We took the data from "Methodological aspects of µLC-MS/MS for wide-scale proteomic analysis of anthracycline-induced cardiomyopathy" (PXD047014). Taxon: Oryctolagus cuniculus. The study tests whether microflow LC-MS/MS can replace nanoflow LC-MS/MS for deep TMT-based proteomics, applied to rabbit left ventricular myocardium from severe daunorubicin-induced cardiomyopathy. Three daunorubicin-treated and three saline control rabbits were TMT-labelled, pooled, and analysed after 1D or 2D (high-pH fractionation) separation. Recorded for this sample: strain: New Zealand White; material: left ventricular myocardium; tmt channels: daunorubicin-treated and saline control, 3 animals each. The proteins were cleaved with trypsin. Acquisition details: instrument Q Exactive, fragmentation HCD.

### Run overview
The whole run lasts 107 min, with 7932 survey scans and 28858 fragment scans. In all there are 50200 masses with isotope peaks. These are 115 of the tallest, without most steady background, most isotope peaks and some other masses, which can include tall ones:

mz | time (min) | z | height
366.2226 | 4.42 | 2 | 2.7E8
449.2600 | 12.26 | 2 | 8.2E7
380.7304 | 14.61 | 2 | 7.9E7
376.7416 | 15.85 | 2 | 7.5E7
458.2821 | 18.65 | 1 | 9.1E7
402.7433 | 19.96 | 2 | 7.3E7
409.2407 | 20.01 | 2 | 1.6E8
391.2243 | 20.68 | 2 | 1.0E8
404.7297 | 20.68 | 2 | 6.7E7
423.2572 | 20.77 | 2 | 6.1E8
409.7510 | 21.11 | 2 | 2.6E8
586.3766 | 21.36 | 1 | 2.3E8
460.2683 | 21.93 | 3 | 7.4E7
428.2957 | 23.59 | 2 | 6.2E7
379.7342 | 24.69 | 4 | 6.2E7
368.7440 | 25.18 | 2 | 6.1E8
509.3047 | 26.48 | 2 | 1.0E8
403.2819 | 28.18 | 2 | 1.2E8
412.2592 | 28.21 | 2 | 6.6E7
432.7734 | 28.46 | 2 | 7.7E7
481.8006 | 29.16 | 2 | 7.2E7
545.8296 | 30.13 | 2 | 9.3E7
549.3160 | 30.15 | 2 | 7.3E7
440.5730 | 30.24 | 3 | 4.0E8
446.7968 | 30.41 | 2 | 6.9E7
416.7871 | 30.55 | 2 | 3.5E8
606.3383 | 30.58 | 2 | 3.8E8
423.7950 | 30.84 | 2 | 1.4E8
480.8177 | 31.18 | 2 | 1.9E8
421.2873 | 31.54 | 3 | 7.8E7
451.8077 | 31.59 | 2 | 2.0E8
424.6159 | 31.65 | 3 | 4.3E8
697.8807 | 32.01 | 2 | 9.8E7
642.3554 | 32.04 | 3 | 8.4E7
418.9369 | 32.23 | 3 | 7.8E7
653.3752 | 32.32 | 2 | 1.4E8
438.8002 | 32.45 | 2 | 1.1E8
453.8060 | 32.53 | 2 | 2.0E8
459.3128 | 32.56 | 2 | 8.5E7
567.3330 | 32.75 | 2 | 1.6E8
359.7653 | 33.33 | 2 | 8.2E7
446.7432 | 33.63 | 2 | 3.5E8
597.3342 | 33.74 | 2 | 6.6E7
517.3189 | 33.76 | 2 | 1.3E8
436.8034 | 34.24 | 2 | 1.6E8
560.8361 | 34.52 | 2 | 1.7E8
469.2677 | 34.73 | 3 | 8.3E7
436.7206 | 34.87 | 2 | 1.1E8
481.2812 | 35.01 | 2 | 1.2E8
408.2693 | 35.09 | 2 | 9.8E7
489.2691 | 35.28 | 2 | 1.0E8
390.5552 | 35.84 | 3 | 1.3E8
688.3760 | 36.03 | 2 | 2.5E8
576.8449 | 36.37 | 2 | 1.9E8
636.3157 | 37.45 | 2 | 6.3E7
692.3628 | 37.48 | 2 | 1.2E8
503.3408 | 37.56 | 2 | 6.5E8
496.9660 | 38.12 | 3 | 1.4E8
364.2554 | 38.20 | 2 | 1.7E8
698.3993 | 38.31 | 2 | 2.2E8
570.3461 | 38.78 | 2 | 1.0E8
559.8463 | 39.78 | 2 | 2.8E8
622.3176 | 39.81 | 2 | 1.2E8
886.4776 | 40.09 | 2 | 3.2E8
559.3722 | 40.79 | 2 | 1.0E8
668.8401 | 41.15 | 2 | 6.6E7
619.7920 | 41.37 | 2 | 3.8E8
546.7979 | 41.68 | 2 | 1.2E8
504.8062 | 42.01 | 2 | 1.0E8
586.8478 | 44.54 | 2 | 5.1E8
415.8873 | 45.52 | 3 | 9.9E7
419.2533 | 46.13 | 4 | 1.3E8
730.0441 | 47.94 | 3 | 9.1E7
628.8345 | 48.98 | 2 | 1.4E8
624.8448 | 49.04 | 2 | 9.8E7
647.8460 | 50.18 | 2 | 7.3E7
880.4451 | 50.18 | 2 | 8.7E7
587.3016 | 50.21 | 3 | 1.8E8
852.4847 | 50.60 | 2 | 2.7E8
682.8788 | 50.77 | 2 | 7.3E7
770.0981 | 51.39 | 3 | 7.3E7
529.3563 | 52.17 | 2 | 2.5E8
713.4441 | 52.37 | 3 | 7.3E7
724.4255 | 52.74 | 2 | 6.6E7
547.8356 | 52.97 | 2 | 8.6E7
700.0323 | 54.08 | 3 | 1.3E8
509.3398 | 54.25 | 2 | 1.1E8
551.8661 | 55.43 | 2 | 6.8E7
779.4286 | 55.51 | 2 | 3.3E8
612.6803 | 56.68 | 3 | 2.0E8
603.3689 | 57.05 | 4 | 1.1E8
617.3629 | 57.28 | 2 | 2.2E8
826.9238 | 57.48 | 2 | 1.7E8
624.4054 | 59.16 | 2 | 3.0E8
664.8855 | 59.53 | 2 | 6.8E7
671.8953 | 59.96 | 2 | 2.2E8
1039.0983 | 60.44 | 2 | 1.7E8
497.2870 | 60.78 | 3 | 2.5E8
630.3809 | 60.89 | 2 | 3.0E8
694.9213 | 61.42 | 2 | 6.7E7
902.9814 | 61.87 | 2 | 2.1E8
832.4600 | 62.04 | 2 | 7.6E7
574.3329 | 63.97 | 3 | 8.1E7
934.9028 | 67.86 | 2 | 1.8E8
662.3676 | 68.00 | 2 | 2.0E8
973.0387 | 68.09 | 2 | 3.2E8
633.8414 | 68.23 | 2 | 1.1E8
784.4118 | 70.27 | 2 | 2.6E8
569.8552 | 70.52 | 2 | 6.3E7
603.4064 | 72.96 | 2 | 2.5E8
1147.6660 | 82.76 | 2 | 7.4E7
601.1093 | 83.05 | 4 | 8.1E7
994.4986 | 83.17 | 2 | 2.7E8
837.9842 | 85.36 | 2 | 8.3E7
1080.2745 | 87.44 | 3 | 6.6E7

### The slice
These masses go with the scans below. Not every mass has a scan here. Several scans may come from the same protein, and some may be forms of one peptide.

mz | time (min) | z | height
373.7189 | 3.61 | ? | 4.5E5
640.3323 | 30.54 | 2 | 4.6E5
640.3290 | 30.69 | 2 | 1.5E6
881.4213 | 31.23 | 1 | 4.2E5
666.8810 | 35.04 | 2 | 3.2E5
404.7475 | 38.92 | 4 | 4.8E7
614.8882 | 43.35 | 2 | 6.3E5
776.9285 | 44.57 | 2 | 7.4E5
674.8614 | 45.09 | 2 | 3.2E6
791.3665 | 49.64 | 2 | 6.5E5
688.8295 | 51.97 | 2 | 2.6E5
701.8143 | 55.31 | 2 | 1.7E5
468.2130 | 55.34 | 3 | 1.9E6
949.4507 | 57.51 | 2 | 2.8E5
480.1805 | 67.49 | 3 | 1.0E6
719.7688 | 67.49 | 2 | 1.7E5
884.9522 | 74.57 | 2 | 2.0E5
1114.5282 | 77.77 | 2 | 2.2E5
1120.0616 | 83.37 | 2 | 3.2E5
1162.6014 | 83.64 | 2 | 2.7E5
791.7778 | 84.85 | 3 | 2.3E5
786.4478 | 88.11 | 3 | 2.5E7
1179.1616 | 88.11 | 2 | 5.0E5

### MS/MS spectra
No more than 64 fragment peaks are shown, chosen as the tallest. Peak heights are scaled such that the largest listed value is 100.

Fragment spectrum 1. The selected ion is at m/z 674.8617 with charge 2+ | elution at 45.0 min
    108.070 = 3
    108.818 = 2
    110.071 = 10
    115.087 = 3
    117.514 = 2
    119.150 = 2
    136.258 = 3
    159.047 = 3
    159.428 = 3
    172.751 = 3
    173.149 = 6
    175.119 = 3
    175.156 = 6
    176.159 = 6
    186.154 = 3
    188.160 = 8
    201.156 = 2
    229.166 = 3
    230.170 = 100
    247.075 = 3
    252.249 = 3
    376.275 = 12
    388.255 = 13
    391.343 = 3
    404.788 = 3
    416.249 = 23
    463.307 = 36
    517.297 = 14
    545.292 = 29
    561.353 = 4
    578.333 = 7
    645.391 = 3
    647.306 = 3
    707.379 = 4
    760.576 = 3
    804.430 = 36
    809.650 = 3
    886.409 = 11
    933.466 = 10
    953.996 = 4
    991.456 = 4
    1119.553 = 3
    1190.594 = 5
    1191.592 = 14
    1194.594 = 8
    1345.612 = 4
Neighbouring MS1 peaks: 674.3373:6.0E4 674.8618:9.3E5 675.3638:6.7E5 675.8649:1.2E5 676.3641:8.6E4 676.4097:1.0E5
Explained peaks:
  376.28 y1 +K[+229.1629]
  463.31 y2 +S
  578.33 y3 +D
  707.38 y4 +E
  804.43 y5 +P
  933.47 y6 +E
  416.25 b1 +[+229.1629]-W
  545.29 b2 +E
  886.41 b5 +PED
  388.26 a1
  517.30 a2
  230.17 intact tag
First choice: [+229.1629]-WEPEDSK[+229.1629] (prob. 0.99)
From: Kynurenine/alpha-aminoadipate aminotransferase, mitochondrial (AADAT, G1T1G4)

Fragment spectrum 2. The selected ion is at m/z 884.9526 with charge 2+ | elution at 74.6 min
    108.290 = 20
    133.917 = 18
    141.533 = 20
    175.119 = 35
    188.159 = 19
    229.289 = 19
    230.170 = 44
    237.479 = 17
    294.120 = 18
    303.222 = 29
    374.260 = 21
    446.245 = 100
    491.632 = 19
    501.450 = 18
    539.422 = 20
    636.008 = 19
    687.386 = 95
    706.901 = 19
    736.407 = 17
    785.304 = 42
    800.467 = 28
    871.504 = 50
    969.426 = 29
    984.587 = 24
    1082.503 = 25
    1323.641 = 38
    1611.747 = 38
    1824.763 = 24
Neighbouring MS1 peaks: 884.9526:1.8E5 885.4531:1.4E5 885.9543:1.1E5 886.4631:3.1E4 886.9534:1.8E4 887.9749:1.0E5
Explained peaks:
  175.12 y1 +R
  785.30 y7
  969.43 y9 +AL
  1082.50 y10 +I
  1323.64 y12 +IQ
  446.25 b2 +[+229.1629]-TD
  687.39 b4 +IQ
  800.47 b5 +I
  871.50 b6 +A
  984.59 b7 +L
  303.22 a1
  230.17 intact tag
First choice: [+229.1629]-TDIQIALPSGC[+45.9877]YGR (prob. 0.90)
From: Deoxyuridine 5'-triphosphate nucleotidohydrolase (DUT, A0A5F9CS77)

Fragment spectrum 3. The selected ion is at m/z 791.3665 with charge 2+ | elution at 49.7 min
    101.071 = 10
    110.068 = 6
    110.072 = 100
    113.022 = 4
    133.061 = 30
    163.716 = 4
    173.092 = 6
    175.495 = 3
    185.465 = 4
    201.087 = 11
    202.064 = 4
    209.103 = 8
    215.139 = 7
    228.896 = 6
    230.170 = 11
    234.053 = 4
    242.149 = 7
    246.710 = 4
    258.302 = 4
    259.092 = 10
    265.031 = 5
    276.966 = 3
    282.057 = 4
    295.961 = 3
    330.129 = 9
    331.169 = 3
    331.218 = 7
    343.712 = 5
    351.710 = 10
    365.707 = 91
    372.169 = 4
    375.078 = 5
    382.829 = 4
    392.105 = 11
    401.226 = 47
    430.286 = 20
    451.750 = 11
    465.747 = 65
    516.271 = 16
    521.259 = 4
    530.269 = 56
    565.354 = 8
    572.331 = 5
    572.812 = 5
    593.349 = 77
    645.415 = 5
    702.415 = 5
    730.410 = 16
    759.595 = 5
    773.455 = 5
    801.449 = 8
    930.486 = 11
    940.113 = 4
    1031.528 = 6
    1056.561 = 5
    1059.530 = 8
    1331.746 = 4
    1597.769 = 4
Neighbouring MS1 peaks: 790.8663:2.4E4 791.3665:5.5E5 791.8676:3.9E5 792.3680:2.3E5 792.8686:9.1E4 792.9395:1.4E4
Explained peaks:
  133.06 y1 +N
  282.06 y2 +C[+45.9877]
  331.22 b1 +[+229.1629]-T
  430.29 b2 +V
  593.35 b3 +Y
  730.41 b4 +H
  801.45 b5 +A
  401.23 b5 2+
  930.49 b6 +E
  465.75 b6 2+
  1059.53 b7 +E
  530.27 b7 2+
  265.03 y2-NH3
  392.11 y3-H2O
  521.26 b7-H2O 2+
  565.35 a3
  702.42 a4
  773.46 a5
  173.09 AE-CO internal
  201.09 AE internal
  209.10 HA internal
  242.15 IQ internal
  259.09 EE internal
  330.13 AEE internal
  372.17 YHA internal
  101.07 imm Q
  110.07 imm H
  230.17 intact tag
First choice: [+229.1629]-TVYHAEEIQC[+45.9877]N (prob. 0.99)
From: Cysteine and glycine rich protein 3 (CSRP3, A0A5F9CT29)

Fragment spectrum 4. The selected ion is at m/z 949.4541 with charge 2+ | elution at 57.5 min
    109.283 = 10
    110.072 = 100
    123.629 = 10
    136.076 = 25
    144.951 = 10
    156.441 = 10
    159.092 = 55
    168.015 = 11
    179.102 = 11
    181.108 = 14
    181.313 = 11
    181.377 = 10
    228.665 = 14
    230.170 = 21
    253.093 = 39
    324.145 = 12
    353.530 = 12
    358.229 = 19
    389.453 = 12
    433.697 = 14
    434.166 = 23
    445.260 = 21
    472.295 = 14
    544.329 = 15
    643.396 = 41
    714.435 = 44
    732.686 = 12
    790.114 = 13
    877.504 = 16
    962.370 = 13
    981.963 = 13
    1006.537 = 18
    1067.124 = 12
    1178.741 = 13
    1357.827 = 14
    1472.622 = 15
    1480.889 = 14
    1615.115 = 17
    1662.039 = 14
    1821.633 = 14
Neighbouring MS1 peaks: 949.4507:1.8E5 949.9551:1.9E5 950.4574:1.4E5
Explained peaks:
  434.17 y3 +HDY
  358.23 b2 +[+229.1629]-GA
  445.26 b3 +S
  544.33 b4 +V
  643.40 b5 +V
  714.44 b6 +A
  877.50 b7 +Y
  1006.54 b8 +E
  253.09 HD internal
  324.15 WH internal
  110.07 imm H
  136.08 imm Y
  159.09 imm W
  230.17 intact tag
First choice: [+229.1629]-GASVVAYEGQSWHDY (prob. 0.99)
From: Four and a half LIM domains protein 1 (FHL1, G1U6H6)

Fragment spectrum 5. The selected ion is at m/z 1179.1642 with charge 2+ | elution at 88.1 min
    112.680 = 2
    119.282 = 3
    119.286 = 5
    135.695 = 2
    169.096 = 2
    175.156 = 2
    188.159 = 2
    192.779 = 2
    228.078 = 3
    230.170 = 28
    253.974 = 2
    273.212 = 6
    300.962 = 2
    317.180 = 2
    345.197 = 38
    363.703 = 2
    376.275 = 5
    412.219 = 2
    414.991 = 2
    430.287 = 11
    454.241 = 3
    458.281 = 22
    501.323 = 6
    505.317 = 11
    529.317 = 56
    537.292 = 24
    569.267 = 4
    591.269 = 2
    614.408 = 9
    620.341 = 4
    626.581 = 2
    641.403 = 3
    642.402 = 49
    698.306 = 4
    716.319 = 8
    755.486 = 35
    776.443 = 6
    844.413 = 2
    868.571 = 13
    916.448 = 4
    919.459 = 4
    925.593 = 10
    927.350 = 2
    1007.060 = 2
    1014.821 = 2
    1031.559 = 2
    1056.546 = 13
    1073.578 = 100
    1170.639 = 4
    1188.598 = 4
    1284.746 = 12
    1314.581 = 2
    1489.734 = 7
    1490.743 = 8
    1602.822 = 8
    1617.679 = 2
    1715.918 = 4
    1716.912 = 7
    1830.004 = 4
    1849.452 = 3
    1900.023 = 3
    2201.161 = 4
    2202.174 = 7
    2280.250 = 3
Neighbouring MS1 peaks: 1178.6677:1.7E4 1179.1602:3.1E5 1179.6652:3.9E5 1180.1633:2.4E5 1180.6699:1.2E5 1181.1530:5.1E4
Explained peaks:
  376.28 y1 +K[+229.1629]
  505.32 y2 +E
  620.34 y3 +D
  776.44 y4 +R
  1073.58 y7 +PAE
  1188.60 y8 +D
  1489.73 y11 +GML
  1602.82 y12 +L
  1715.92 y13 +L
  1900.02 y15 +AI
  1007.06 y16 2+ +L
  345.20 b1 +[+229.1629]-D
  458.28 b2 +L
  529.32 b3 +A
  642.40 b4 +I
  755.49 b5 +L
  868.57 b6 +L
  925.59 b7 +G
  1284.75 b10 +MLD
  1056.55 y7-NH3
  430.29 a2
  501.32 a3
  614.41 a4
  1170.64 parent-NH3 2+
  169.10 PA internal
  454.24 PAER internal
  569.27 PAERD internal
  698.31 PAERDE internal
  230.17 intact tag
  1490.74 y11 iso1
  1716.91 y13 iso1
First choice: [+229.1629]-DLAILLGMLDPAERDEK[+229.1629] (prob. 0.99)
From: Peroxiredoxin-6 (PRDX6, G1T8Z0)

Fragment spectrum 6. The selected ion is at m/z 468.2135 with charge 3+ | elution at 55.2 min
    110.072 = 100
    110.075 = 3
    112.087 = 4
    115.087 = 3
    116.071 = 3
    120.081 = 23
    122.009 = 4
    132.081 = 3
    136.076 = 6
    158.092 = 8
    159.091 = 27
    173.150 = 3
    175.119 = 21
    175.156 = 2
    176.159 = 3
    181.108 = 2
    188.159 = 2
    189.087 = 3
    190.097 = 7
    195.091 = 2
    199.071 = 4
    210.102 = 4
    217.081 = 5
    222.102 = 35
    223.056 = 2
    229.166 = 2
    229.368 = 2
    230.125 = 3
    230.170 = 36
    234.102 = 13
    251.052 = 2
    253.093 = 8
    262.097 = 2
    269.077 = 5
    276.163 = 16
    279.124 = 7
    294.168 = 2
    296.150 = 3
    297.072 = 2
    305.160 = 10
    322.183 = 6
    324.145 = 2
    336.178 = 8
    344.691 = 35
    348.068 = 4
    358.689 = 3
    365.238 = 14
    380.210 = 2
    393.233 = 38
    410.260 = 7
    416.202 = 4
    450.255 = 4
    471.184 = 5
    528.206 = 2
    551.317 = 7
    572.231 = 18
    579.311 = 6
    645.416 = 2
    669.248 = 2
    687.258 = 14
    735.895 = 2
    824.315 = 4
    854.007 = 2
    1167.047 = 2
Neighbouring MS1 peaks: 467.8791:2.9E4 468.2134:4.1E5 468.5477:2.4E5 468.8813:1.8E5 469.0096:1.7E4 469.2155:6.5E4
Explained peaks:
  175.12 y1 +R
  322.18 y2 +F
  471.18 y3 +C[+45.9877]
  572.23 y4 +T
  687.26 y5 +D
  824.32 y6 +H
  393.23 b1 +[+229.1629]-Y
  579.31 b2 +W
  358.69 b3 2+ +H
  416.20 b4 2+ +D
  158.09 y1-NH3
  305.16 y2-NH3
  669.25 y5-H2O
  365.24 a1
  551.32 a2
  189.09 DT-CO internal
  199.07 DT-H2O internal
  217.08 DT internal
  223.06 TC[+45.9877]-CO internal
  251.05 TC[+45.9877] internal
  253.09 HD internal
  269.08 C[+45.9877]F-CO internal
  296.15 WH-CO internal
  297.07 C[+45.9877]F internal
  324.15 WH internal
  110.07 imm H
  112.09 imm R-NH3
  120.08 imm F
  136.08 imm Y
  159.09 imm W
  230.17 intact tag
First choice: [+229.1629]-YWHDTC[+45.9877]FR (prob. 0.99)
From: Four and a half LIM domains protein 1 (FHL1, G1U6H6)

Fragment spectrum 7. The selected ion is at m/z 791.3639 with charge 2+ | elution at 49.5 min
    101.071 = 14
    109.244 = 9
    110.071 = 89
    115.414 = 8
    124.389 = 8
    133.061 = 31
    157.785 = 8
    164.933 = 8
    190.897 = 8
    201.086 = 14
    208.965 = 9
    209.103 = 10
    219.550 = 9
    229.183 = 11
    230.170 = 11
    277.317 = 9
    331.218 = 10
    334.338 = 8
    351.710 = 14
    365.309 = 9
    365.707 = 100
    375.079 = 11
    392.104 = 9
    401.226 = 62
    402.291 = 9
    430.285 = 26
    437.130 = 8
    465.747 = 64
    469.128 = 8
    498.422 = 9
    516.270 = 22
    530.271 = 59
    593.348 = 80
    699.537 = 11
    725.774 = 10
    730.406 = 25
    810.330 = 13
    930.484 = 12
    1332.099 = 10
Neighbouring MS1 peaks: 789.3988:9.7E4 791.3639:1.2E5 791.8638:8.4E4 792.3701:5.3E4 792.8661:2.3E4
The same precursor as scan 3 and at about the same time. Recurring here: that scan's b2, b3, b4, b5 2+, b6, b6 2+, b7 2+ and y1.
Explained peaks:
  133.06 y1 +N
  331.22 b1 +[+229.1629]-T
  430.29 b2 +V
  593.35 b3 +Y
  730.41 b4 +H
  401.23 b5 2+ +A
  930.48 b6 +E
  465.75 b6 2+
  530.27 b7 2+ +E
  392.10 y3-H2O
  402.29 a2
  201.09 AE internal
  209.10 HA internal
  101.07 imm Q
  110.07 imm H
  230.17 intact tag
First choice: [+229.1629]-TVYHAEEIQC[+45.9877]N (prob. 0.99)
From: Cysteine and glycine rich protein 3 (CSRP3, A0A5F9CT29)

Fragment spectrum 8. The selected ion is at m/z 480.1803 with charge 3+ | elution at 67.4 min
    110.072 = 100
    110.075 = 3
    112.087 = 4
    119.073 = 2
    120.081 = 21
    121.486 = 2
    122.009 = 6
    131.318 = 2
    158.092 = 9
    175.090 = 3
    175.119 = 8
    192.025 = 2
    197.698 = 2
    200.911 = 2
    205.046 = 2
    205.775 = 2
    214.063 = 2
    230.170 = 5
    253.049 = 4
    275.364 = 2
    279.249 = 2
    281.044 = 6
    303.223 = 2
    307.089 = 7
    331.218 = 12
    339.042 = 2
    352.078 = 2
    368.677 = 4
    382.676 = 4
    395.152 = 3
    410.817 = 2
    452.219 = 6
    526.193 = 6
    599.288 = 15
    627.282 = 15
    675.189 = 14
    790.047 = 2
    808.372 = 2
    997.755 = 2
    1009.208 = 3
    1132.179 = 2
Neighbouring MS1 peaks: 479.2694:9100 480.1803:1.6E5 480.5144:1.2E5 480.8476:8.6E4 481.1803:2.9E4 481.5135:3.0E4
Explained peaks:
  175.12 y1 +R
  395.15 y3 +AC[+45.9877]
  526.19 y4 +M
  675.19 y5 +C[+45.9877]
  331.22 b1 +[+229.1629]-T
  627.28 b3 +C[+45.9877]F
  382.68 b4 2+ +H
  158.09 y1-NH3
  307.09 y2-NH3
  303.22 a1
  452.22 a2
  599.29 a3
  253.05 C[+45.9877]M-CO internal
  281.04 C[+45.9877]M internal
  352.08 C[+45.9877]MA internal
  110.07 imm H
  112.09 imm R-NH3
  120.08 imm F
  230.17 intact tag
First choice: [+229.1629]-TC[+45.9877]FHC[+45.9877]MAC[+45.9877]R (prob. 0.99)
From: Cysteine and glycine rich protein 3 (CSRP3, A0A5F9CT29)

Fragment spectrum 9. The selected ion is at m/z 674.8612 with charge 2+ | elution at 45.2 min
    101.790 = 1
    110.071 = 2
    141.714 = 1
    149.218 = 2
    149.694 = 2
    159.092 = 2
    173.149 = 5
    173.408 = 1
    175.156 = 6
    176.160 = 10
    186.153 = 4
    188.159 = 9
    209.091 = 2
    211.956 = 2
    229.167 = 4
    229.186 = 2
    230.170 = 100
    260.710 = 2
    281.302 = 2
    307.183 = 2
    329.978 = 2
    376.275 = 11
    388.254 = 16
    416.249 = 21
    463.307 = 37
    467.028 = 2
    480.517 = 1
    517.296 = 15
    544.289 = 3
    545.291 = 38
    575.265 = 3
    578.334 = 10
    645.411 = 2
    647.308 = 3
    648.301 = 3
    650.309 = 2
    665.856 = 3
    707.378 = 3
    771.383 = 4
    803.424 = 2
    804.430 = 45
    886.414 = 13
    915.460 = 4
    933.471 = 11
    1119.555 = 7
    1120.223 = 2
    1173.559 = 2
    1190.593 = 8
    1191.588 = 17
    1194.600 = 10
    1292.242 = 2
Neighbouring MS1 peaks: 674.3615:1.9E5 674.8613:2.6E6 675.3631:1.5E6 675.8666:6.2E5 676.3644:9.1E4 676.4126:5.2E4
Same precursor as scan 1 and at about the same time. Recurring here: that scan's b2, b5, y1, y2, y3, y4, y5 and y6.
Explained peaks:
  376.28 y1 +K[+229.1629]
  463.31 y2 +S
  578.33 y3 +D
  707.38 y4 +E
  804.43 y5 +P
  933.47 y6 +E
  416.25 b1 +[+229.1629]-W
  545.29 b2 +E
  771.38 b4 +PE
  886.41 b5 +D
  915.46 y6-H2O
  388.25 a1
  517.30 a2
  665.86 parent-H2O 2+
  159.09 imm W
  230.17 intact tag
First choice: [+229.1629]-WEPEDSK[+229.1629] (prob. 0.99)
From: Kynurenine/alpha-aminoadipate aminotransferase, mitochondrial (AADAT, G1T1G4)

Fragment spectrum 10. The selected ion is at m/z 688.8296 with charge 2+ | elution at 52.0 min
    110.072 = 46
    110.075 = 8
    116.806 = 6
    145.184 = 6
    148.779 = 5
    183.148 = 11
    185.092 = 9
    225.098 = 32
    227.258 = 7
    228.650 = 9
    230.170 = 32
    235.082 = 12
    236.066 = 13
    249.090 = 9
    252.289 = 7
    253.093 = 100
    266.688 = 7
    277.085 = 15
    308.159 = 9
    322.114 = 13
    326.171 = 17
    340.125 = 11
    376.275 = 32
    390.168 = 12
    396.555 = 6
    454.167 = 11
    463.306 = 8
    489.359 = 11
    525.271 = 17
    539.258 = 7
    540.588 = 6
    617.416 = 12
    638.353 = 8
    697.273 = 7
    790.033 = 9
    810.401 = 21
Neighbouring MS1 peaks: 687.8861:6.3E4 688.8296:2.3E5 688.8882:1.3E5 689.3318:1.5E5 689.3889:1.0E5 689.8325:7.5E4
Explained peaks:
  376.28 y1 +K[+229.1629]
  525.27 y2 +C[+45.9877]
  638.35 y3 +I
  810.40 y5 +GD
  253.09 b2 +DH
  340.13 b3 +S
  454.17 b5 +GG
  235.08 b2-H2O
  322.11 b3-H2O
  225.10 a2
  110.07 imm H
  230.17 intact tag
First choice: DHSGGIGDIC[+45.9877]K[+229.1629] (prob. 0.99)
From: Endoribonuclease LACTB2 (LACTB2, G1SUR0)

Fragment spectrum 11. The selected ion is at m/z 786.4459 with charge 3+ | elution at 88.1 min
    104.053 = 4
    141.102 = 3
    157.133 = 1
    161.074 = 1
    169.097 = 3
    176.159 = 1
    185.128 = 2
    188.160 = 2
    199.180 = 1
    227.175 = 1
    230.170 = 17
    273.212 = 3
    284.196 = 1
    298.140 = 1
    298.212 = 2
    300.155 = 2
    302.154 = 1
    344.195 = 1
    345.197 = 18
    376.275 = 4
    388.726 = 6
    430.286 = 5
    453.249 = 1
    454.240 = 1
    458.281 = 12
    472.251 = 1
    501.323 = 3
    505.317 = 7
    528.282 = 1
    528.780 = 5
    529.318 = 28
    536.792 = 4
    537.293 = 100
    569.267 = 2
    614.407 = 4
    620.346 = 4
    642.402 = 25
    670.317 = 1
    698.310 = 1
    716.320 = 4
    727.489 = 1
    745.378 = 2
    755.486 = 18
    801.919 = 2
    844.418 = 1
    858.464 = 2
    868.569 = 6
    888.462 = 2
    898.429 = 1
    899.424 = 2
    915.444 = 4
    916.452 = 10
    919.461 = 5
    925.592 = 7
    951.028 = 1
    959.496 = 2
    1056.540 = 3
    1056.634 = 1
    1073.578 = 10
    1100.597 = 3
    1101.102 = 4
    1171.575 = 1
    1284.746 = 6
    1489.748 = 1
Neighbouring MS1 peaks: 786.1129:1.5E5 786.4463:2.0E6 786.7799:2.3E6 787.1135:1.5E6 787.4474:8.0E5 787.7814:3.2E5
Same neutral mass as scan 5, in a different charge state and at about the same time. Recurring here: scan 5's b6, b7, b10, y1, y2, y3, y7 and y11.
Explained peaks:
  376.28 y1 +K[+229.1629]
  505.32 y2 +E
  620.35 y3 +D
  388.73 y4 2+ +R
  453.25 y5 2+ +E
  1073.58 y7 +PA
  537.29 y7 2+
  1489.75 y11
  745.38 y11 2+
  801.92 y12 2+ +L
  858.46 y13 2+ +L
  345.20 b1 +[+229.1629]-D
  458.28 b2 +L
  529.32 b3 +A
  642.40 b4 +I
  755.49 b5 +L
  868.57 b6 +L
  925.59 b7 +G
  1056.63 b8 +M
  1284.75 b10 +LD
  888.46 y5-NH3
  959.50 y6-NH3
  528.28 y7-H2O 2+
  528.78 y7-NH3 2+
  1171.58 y8-NH3
  430.29 a2
  501.32 a3
  614.41 a4
  727.49 a5
  141.10 PA-CO internal
  157.13 LA-CO internal
  169.10 PA internal
  185.13 LA internal
  199.18 IL-CO internal
  227.18 IL internal
  284.20 LLG internal
  298.14 PAE internal
  298.21 LAI internal
  302.15 LGM internal
  454.24 PAER internal
  569.27 PAERD internal
  698.31 PAERDE internal
  104.05 imm M
  230.17 intact tag
First choice: [+229.1629]-DLAILLGMLDPAERDEK[+229.1629] (prob. 0.99)
From: Peroxiredoxin-6 (PRDX6, G1T8Z0)

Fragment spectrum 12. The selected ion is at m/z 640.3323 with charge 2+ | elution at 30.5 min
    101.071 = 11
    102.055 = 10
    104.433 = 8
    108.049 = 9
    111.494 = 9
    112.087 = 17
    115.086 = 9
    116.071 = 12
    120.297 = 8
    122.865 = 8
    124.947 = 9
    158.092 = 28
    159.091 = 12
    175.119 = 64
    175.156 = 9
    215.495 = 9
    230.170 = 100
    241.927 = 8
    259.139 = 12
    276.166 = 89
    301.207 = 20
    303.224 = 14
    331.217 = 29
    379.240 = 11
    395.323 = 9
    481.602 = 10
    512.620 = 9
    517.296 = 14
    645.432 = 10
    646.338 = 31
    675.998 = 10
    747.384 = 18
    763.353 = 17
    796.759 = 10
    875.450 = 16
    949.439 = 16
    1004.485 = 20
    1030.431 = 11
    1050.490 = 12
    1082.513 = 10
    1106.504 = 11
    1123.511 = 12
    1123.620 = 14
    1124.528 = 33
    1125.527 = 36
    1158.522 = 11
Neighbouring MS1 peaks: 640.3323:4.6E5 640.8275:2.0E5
Explained peaks:
  175.12 y1 +R
  276.17 y2 +T
  763.35 y6
  949.44 y7 +W
  331.22 b1 +[+229.1629]-T
  517.30 b2 +W
  646.34 b3 +E
  747.38 b4 +T
  875.45 b5 +Q
  1004.49 b6 +E
  158.09 y1-NH3
  259.14 y2-NH3
  303.22 a1
  101.07 imm Q
  102.06 imm E
  112.09 imm R-NH3
  159.09 imm W
  230.17 intact tag
First choice: [+229.1629]-TWETQETR (prob. 0.90)
From: Natriuretic peptides B (G1TPG4)

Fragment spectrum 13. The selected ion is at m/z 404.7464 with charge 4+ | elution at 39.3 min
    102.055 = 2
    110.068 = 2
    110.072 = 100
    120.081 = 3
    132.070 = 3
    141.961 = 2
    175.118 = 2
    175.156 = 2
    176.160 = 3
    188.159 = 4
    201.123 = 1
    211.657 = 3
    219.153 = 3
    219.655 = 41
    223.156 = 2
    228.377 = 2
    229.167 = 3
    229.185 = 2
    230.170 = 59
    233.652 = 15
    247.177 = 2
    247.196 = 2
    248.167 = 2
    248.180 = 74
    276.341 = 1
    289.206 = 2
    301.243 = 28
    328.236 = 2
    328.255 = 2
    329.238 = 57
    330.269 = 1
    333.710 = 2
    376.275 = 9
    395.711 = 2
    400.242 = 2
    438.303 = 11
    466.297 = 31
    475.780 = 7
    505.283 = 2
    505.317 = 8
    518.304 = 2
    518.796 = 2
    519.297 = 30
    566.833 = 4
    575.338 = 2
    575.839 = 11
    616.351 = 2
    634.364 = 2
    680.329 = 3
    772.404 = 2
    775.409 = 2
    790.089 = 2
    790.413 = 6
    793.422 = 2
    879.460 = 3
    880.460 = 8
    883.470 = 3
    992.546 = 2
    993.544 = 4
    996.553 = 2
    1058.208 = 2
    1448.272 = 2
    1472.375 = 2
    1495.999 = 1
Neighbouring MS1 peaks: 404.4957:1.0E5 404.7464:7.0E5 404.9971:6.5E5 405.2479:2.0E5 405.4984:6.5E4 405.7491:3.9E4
Explained peaks: -
First choice: none found

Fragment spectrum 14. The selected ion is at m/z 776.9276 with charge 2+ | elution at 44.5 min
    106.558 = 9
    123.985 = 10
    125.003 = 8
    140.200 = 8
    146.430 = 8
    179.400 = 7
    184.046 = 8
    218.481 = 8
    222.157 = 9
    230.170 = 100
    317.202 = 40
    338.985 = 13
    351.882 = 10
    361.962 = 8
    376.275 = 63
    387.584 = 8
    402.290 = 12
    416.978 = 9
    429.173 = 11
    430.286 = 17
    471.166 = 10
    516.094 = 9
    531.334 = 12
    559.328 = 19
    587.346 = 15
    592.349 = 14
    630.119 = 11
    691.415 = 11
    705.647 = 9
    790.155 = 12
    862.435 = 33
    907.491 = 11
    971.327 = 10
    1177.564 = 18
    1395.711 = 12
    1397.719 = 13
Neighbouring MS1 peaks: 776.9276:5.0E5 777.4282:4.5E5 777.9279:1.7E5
Explained peaks:
  376.28 y1 +K[+229.1629]
  592.35 y3 +TD
  691.42 y4 +V
  907.49 y6 +TN[+0.9840]
  317.20 b1 +[+229.1629]-S
  430.29 b2 +L
  559.33 b3 +E
  862.44 b6 +STN[+0.9840]
  402.29 a2
  531.33 a3
  230.17 intact tag
First choice: [+229.1629]-SLESTN[+0.9840]VTDK[+229.1629] (prob. 0.98)
From: Cysteine and glycine rich protein 3 (CSRP3, A0A5F9CT29)

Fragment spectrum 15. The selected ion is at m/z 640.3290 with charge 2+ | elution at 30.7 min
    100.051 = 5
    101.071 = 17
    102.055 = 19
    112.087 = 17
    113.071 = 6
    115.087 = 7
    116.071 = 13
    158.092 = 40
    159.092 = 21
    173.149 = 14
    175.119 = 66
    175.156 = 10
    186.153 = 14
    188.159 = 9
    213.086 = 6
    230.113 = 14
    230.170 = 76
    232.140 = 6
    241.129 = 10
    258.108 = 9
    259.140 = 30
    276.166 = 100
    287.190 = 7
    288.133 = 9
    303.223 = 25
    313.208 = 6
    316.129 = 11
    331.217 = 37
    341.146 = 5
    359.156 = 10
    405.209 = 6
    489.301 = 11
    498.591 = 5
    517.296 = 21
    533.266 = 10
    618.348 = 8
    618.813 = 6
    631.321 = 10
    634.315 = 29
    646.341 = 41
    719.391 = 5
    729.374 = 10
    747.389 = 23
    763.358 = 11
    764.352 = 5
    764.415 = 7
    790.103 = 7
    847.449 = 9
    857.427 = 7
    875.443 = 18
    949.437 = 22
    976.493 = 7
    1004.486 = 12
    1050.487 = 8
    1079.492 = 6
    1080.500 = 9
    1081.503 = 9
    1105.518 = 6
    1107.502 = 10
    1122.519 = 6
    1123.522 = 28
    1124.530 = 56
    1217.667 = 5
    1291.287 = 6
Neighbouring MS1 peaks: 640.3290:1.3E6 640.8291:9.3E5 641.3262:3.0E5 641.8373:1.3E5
The same precursor as scan 12 and at about the same time. Shared peaks include scan 12's b3, b4, b5, b6, y1, y2, y6 and y7.
Explained peaks:
  175.12 y1 +R
  276.17 y2 +T
  405.21 y3 +E
  533.27 y4 +Q
  634.32 y5 +T
  763.36 y6 +E
  949.44 y7 +W
  331.22 b1 +[+229.1629]-T
  517.30 b2 +W
  646.34 b3 +E
  747.39 b4 +T
  875.44 b5 +Q
  1004.49 b6 +E
  158.09 y1-NH3
  259.14 y2-NH3
  729.37 b4-H2O
  857.43 b5-H2O
  303.22 a1
  489.30 a2
  618.35 a3
  719.39 a4
  847.45 a5
  976.49 a6
  631.32 parent-H2O 2+
  230.11 TQ internal
  258.11 QE internal
  288.13 WE-CO internal
  316.13 WE internal
  341.15 ETQ-H2O internal
  359.16 ETQ internal
  101.07 imm Q
  102.06 imm E
  112.09 imm R-NH3
  159.09 imm W
  230.17 intact tag
First choice: [+229.1629]-TWETQETR (prob. 0.99)
From: Natriuretic peptides B (G1TPG4)

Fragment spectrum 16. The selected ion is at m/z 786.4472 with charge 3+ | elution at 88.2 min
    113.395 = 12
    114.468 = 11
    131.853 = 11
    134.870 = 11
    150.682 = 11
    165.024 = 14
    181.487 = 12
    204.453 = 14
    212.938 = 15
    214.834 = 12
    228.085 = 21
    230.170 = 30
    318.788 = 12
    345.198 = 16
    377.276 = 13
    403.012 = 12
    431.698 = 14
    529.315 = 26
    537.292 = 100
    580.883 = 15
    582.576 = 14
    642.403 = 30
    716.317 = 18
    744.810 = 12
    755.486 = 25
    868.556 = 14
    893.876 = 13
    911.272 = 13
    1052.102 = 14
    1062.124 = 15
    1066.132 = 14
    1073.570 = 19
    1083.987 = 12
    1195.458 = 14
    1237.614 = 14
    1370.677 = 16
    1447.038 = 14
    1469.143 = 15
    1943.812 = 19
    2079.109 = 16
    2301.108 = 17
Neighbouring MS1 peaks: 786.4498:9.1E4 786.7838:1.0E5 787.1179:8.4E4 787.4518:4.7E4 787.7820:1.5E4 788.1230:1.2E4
Same precursor as scan 11 and at about the same time. Shared peaks include that scan's b1, b3, b4, b5, b6, y7 and y7 2+.
Explained peaks:
  1073.57 y7
  537.29 y7 2+
  345.20 b1 +[+229.1629]-D
  529.32 b3 +LA
  642.40 b4 +I
  755.49 b5 +L
  868.56 b6 +L
  230.17 intact tag
First choice: [+229.1629]-DLAILLGMLDPAERDEK[+229.1629] (prob. 0.90)
From: Peroxiredoxin-6 (PRDX6, G1T8Z0)

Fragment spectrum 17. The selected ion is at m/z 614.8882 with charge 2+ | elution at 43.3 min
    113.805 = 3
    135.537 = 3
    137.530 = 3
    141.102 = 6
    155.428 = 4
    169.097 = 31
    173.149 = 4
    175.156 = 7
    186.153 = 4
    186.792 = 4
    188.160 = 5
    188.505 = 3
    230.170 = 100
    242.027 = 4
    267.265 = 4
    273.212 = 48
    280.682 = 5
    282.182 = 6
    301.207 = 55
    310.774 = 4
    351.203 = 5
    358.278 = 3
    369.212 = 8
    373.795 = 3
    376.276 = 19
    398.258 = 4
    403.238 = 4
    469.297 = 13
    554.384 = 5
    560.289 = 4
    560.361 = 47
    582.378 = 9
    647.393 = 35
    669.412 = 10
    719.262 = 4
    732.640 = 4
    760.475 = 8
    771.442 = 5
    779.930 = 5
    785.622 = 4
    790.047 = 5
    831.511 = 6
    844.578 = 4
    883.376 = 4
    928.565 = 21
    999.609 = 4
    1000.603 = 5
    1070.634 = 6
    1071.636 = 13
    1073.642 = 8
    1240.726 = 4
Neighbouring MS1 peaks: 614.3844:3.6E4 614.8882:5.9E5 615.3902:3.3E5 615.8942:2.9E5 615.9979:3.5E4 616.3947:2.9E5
Explained peaks:
  376.28 y1 +K[+229.1629]
  560.36 y3 +PS
  647.39 y4 +S
  760.48 y5 +I
  831.51 y6 +A
  928.57 y7 +P
  301.21 b1 +[+229.1629]-A
  398.26 b2 +P
  469.30 b3 +A
  582.38 b4 +I
  669.41 b5 +S
  273.21 a1
  554.38 a4
  141.10 PA-CO internal
  169.10 PA internal
  282.18 PAI internal
  369.21 PAIS internal
  230.17 intact tag
First choice: [+229.1629]-APAISPSK[+229.1629] (prob. 0.99)
From: Deoxyuridine 5'-triphosphate nucleotidohydrolase (DUT, A0A5F9CS77)

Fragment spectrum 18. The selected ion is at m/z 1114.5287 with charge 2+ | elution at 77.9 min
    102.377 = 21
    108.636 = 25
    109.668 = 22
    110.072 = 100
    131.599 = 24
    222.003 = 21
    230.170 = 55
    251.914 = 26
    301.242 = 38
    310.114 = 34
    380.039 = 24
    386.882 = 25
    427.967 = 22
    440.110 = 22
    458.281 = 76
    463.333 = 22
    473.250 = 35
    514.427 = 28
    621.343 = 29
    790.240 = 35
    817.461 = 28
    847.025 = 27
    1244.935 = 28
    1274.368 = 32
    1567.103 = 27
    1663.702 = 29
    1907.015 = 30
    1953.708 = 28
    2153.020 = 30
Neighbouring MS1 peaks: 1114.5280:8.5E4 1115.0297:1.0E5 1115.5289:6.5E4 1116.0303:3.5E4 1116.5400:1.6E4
Explained peaks: -
First choice: not identified

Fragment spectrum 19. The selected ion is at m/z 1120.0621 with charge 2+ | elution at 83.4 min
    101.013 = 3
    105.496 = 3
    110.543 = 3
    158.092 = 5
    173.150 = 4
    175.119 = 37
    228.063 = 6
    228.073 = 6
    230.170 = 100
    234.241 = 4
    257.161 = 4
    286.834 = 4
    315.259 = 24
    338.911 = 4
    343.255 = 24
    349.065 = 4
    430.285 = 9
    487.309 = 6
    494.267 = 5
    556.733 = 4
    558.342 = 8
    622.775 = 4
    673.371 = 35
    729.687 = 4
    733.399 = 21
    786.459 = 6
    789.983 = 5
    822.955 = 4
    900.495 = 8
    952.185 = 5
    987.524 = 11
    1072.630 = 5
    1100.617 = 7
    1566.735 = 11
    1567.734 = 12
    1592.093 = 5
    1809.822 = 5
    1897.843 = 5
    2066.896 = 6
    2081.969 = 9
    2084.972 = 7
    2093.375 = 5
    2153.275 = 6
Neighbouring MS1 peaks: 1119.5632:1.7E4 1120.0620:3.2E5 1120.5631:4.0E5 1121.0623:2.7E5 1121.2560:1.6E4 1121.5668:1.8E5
Explained peaks:
  175.12 y1 +R
  733.40 y7
  1566.74 y14
  1809.82 y17 +GAD
  343.26 b1 +[+229.1629]-I
  430.29 b2 +S
  487.31 b3 +G
  558.34 b4 +A
  673.37 b5 +D
  786.46 b6 +I
  900.50 b7 +N
  987.52 b8 +S
  1100.62 b9 +I
  158.09 y1-NH3
  257.16 y2-NH3
  315.26 a1
  230.17 intact tag
  1567.73 y14 iso1
First choice: [+229.1629]-ISGADINSIC[+45.9877]QESGMLAVR (prob. 0.99)
From: 26S proteasome regulatory subunit 6B (PSMC4, A0A5F9CH20)

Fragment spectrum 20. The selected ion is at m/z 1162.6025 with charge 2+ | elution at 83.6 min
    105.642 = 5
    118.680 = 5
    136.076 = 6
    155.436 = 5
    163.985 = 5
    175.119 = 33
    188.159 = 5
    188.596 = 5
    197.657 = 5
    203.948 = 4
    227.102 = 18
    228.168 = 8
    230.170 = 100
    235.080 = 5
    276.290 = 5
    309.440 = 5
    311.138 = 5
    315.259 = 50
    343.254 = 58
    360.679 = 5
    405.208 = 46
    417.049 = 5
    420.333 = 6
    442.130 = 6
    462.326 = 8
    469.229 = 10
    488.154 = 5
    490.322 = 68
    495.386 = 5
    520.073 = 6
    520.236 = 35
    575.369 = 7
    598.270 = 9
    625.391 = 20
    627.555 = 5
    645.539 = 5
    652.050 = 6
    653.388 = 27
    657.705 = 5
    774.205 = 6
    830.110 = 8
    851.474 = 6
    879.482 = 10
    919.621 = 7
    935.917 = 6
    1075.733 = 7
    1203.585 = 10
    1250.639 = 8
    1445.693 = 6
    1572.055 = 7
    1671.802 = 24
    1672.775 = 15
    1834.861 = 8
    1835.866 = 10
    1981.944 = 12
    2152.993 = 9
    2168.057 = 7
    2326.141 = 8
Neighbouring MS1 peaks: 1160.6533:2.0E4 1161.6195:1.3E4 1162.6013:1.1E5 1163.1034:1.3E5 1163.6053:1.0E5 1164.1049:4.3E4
Explained peaks:
  175.12 y1 +R
  405.21 y3 +TE
  520.24 y4 +D
  1203.59 y10
  1671.80 y14
  1834.86 y15 +Y
  1981.94 y16 +F
  343.25 b1 +[+229.1629]-I
  490.32 b2 +F
  653.39 b3 +Y
  879.48 b5 +PE
  1250.64 b8 +IEE
  315.26 a1
  462.33 a2
  625.39 a3
  227.10 PE internal
  311.14 FY internal
  469.23 PEIE internal
  598.27 PEIEE internal
  136.08 imm Y
  230.17 intact tag
  1835.87 y15 iso1
First choice: [+229.1629]-IFYPEIEEVQVLDDTER (prob. 0.99)
From: Deoxyuridine 5'-triphosphate nucleotidohydrolase (DUT, A0A5F9CS77)

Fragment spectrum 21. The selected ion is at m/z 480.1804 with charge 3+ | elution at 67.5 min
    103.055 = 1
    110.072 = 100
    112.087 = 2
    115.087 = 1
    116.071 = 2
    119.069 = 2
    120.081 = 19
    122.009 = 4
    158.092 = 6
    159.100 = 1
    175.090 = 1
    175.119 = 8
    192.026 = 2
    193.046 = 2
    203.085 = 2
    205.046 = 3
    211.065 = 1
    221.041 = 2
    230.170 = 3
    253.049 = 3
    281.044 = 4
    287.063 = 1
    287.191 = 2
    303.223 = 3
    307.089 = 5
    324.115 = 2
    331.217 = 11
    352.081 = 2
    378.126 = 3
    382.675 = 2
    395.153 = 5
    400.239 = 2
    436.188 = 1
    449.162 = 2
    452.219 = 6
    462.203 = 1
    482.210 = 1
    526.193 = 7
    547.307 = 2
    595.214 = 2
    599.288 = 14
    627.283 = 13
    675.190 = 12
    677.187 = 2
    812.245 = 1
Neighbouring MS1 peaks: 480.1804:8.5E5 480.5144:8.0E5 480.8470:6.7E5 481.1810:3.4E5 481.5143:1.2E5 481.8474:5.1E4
Same precursor as scan 8 and at about the same time. The peaks in common include that scan's b1, b3, b4 2+, y1, y3, y4 and y5.
Explained peaks:
  175.12 y1 +R
  324.12 y2 +C[+45.9877]
  395.15 y3 +A
  526.19 y4 +M
  675.19 y5 +C[+45.9877]
  812.25 y6 +H
  331.22 b1 +[+229.1629]-T
  627.28 b3 +C[+45.9877]F
  382.68 b4 2+ +H
  158.09 y1-NH3
  307.09 y2-NH3
  378.13 y3-NH3
  462.20 b2-H2O
  303.22 a1
  452.22 a2
  599.29 a3
  175.09 MA-CO internal
  193.05 AC[+45.9877]-CO internal
  203.09 MA internal
  221.04 AC[+45.9877] internal
  253.05 C[+45.9877]M-CO internal
  281.04 C[+45.9877]M internal
  287.06 HC[+45.9877] internal
  352.08 C[+45.9877]MA internal
  110.07 imm H
  112.09 imm R-NH3
  120.08 imm F
  230.17 intact tag
First choice: [+229.1629]-TC[+45.9877]FHC[+45.9877]MAC[+45.9877]R (prob. 0.99)
From: Cysteine and glycine rich protein 3 (CSRP3, A0A5F9CT29)

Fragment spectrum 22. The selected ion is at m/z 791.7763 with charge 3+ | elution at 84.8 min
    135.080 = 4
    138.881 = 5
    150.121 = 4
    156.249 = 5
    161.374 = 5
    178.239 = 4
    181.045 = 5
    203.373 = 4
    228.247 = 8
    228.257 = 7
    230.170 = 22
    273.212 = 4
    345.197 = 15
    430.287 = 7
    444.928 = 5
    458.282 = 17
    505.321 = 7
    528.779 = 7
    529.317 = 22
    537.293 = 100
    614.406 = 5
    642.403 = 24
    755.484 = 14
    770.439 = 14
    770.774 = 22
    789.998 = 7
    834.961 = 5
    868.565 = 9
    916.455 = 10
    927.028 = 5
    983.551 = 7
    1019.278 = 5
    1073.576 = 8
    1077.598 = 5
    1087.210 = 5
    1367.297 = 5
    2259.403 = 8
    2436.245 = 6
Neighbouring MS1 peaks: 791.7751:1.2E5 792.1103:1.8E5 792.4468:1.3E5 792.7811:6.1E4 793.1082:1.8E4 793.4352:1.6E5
Relative to scan 16, this peptide measures about 15.99 Da heavier. Shared peaks include that scan's b1, b3, b4, b5, b6, y7 and y7 2+.
Explained peaks:
  505.32 y2 +EK[+229.1629]
  1073.58 y7
  537.29 y7 2+
  345.20 b1 +[+229.1629]-D
  458.28 b2 +L
  529.32 b3 +A
  642.40 b4 +I
  755.48 b5 +L
  868.57 b6 +L
  528.78 y7-NH3 2+
  430.29 a2
  614.41 a4
  770.44 parent-CH4SO 3+
  230.17 intact tag
  770.77 parent-CH4SO 3+ iso1
First choice: [+229.1629]-DLAILLGM[+15.9949]LDPAERDEK[+229.1629] (prob. 0.99)
From: Peroxiredoxin-6 (PRDX6, G1T8Z0)

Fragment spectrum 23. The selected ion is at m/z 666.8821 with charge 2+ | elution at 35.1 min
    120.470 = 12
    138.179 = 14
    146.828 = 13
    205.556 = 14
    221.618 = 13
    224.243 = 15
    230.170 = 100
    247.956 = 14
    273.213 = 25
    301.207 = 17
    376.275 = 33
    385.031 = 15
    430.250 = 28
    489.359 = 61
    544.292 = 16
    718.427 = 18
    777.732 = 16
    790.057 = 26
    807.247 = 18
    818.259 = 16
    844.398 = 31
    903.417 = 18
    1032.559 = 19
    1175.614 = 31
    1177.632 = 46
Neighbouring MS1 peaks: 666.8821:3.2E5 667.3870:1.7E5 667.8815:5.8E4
Explained peaks:
  376.28 y1 +K[+229.1629]
  489.36 y2 +L
  718.43 y5 +GGD
  1032.56 y8 +ENA
  301.21 b1 +[+229.1629]-A
  430.25 b2 +E
  544.29 b3 +N
  844.40 b7
  273.21 a1
  230.17 intact tag
First choice: [+229.1629]-AENAGGDLK[+229.1629] (prob. 0.90)
From: GMP synthase [glutamine-hydrolyzing] (GMPS, G1SFI7)

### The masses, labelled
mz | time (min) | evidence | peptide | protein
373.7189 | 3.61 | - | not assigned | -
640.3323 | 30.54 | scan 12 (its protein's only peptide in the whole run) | [+229.1629]-TWETQETR | Natriuretic peptides B (G1TPG4) (rests on one peptide)
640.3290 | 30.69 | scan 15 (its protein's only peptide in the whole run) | [+229.1629]-TWETQETR | Natriuretic peptides B (G1TPG4) (rests on one peptide)
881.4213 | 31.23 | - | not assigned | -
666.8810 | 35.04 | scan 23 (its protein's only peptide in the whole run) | [+229.1629]-AENAGGDLK[+229.1629] | GMPS (rests on one peptide)
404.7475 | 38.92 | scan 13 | not assigned | -
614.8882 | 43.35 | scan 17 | [+229.1629]-APAISPSK[+229.1629] | DUT
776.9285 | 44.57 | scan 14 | [+229.1629]-SLESTN[+0.9840]VTDK[+229.1629] | CSRP3
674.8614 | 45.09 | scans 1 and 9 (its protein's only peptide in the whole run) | [+229.1629]-WEPEDSK[+229.1629] | AADAT (rests on one peptide)
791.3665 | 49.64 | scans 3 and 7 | [+229.1629]-TVYHAEEIQC[+45.9877]N | CSRP3
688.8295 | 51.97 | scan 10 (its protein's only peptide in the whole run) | DHSGGIGDIC[+45.9877]K[+229.1629] | LACTB2 (rests on one peptide)
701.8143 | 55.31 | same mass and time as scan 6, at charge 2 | [+229.1629]-YWHDTC[+45.9877]FR | FHL1
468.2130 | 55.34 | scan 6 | [+229.1629]-YWHDTC[+45.9877]FR | FHL1
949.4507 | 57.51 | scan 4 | [+229.1629]-GASVVAYEGQSWHDY | FHL1
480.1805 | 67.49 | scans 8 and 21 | [+229.1629]-TC[+45.9877]FHC[+45.9877]MAC[+45.9877]R | CSRP3
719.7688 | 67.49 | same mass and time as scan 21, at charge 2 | [+229.1629]-TC[+45.9877]FHC[+45.9877]MAC[+45.9877]R | CSRP3
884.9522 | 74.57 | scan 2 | [+229.1629]-TDIQIALPSGC[+45.9877]YGR | DUT
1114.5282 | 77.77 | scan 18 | not assigned | -
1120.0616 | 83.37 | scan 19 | [+229.1629]-ISGADINSIC[+45.9877]QESGMLAVR | PSMC4
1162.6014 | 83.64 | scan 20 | [+229.1629]-IFYPEIEEVQVLDDTER | DUT
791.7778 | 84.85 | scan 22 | [+229.1629]-DLAILLGM[+15.9949]LDPAERDEK[+229.1629] | PRDX6
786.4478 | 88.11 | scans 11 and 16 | [+229.1629]-DLAILLGMLDPAERDEK[+229.1629] | PRDX6
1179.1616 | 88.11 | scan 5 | [+229.1629]-DLAILLGMLDPAERDEK[+229.1629] | PRDX6

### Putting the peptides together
- Scans 2, 17 and 20: 3 peptides of Deoxyuridine 5'-triphosphate nucleotidohydrolase (DUT, A0A5F9CS77). These scans cover residues 11-18, 72-85 and 141-157 of its 168 residues.
- Scans 3, 7, 8, 14 and 21: 3 peptides of Cysteine and glycine rich protein 3 (CSRP3, A0A5F9CT29). These scans cover residues 67-77, 84-92 and 204-213 of its 245 residues.
- Scans 4 and 6: 2 peptides of Four and a half LIM domains protein 1 (FHL1, G1U6H6). These scans cover residues 89-96 and 263-277 of its 309 residues.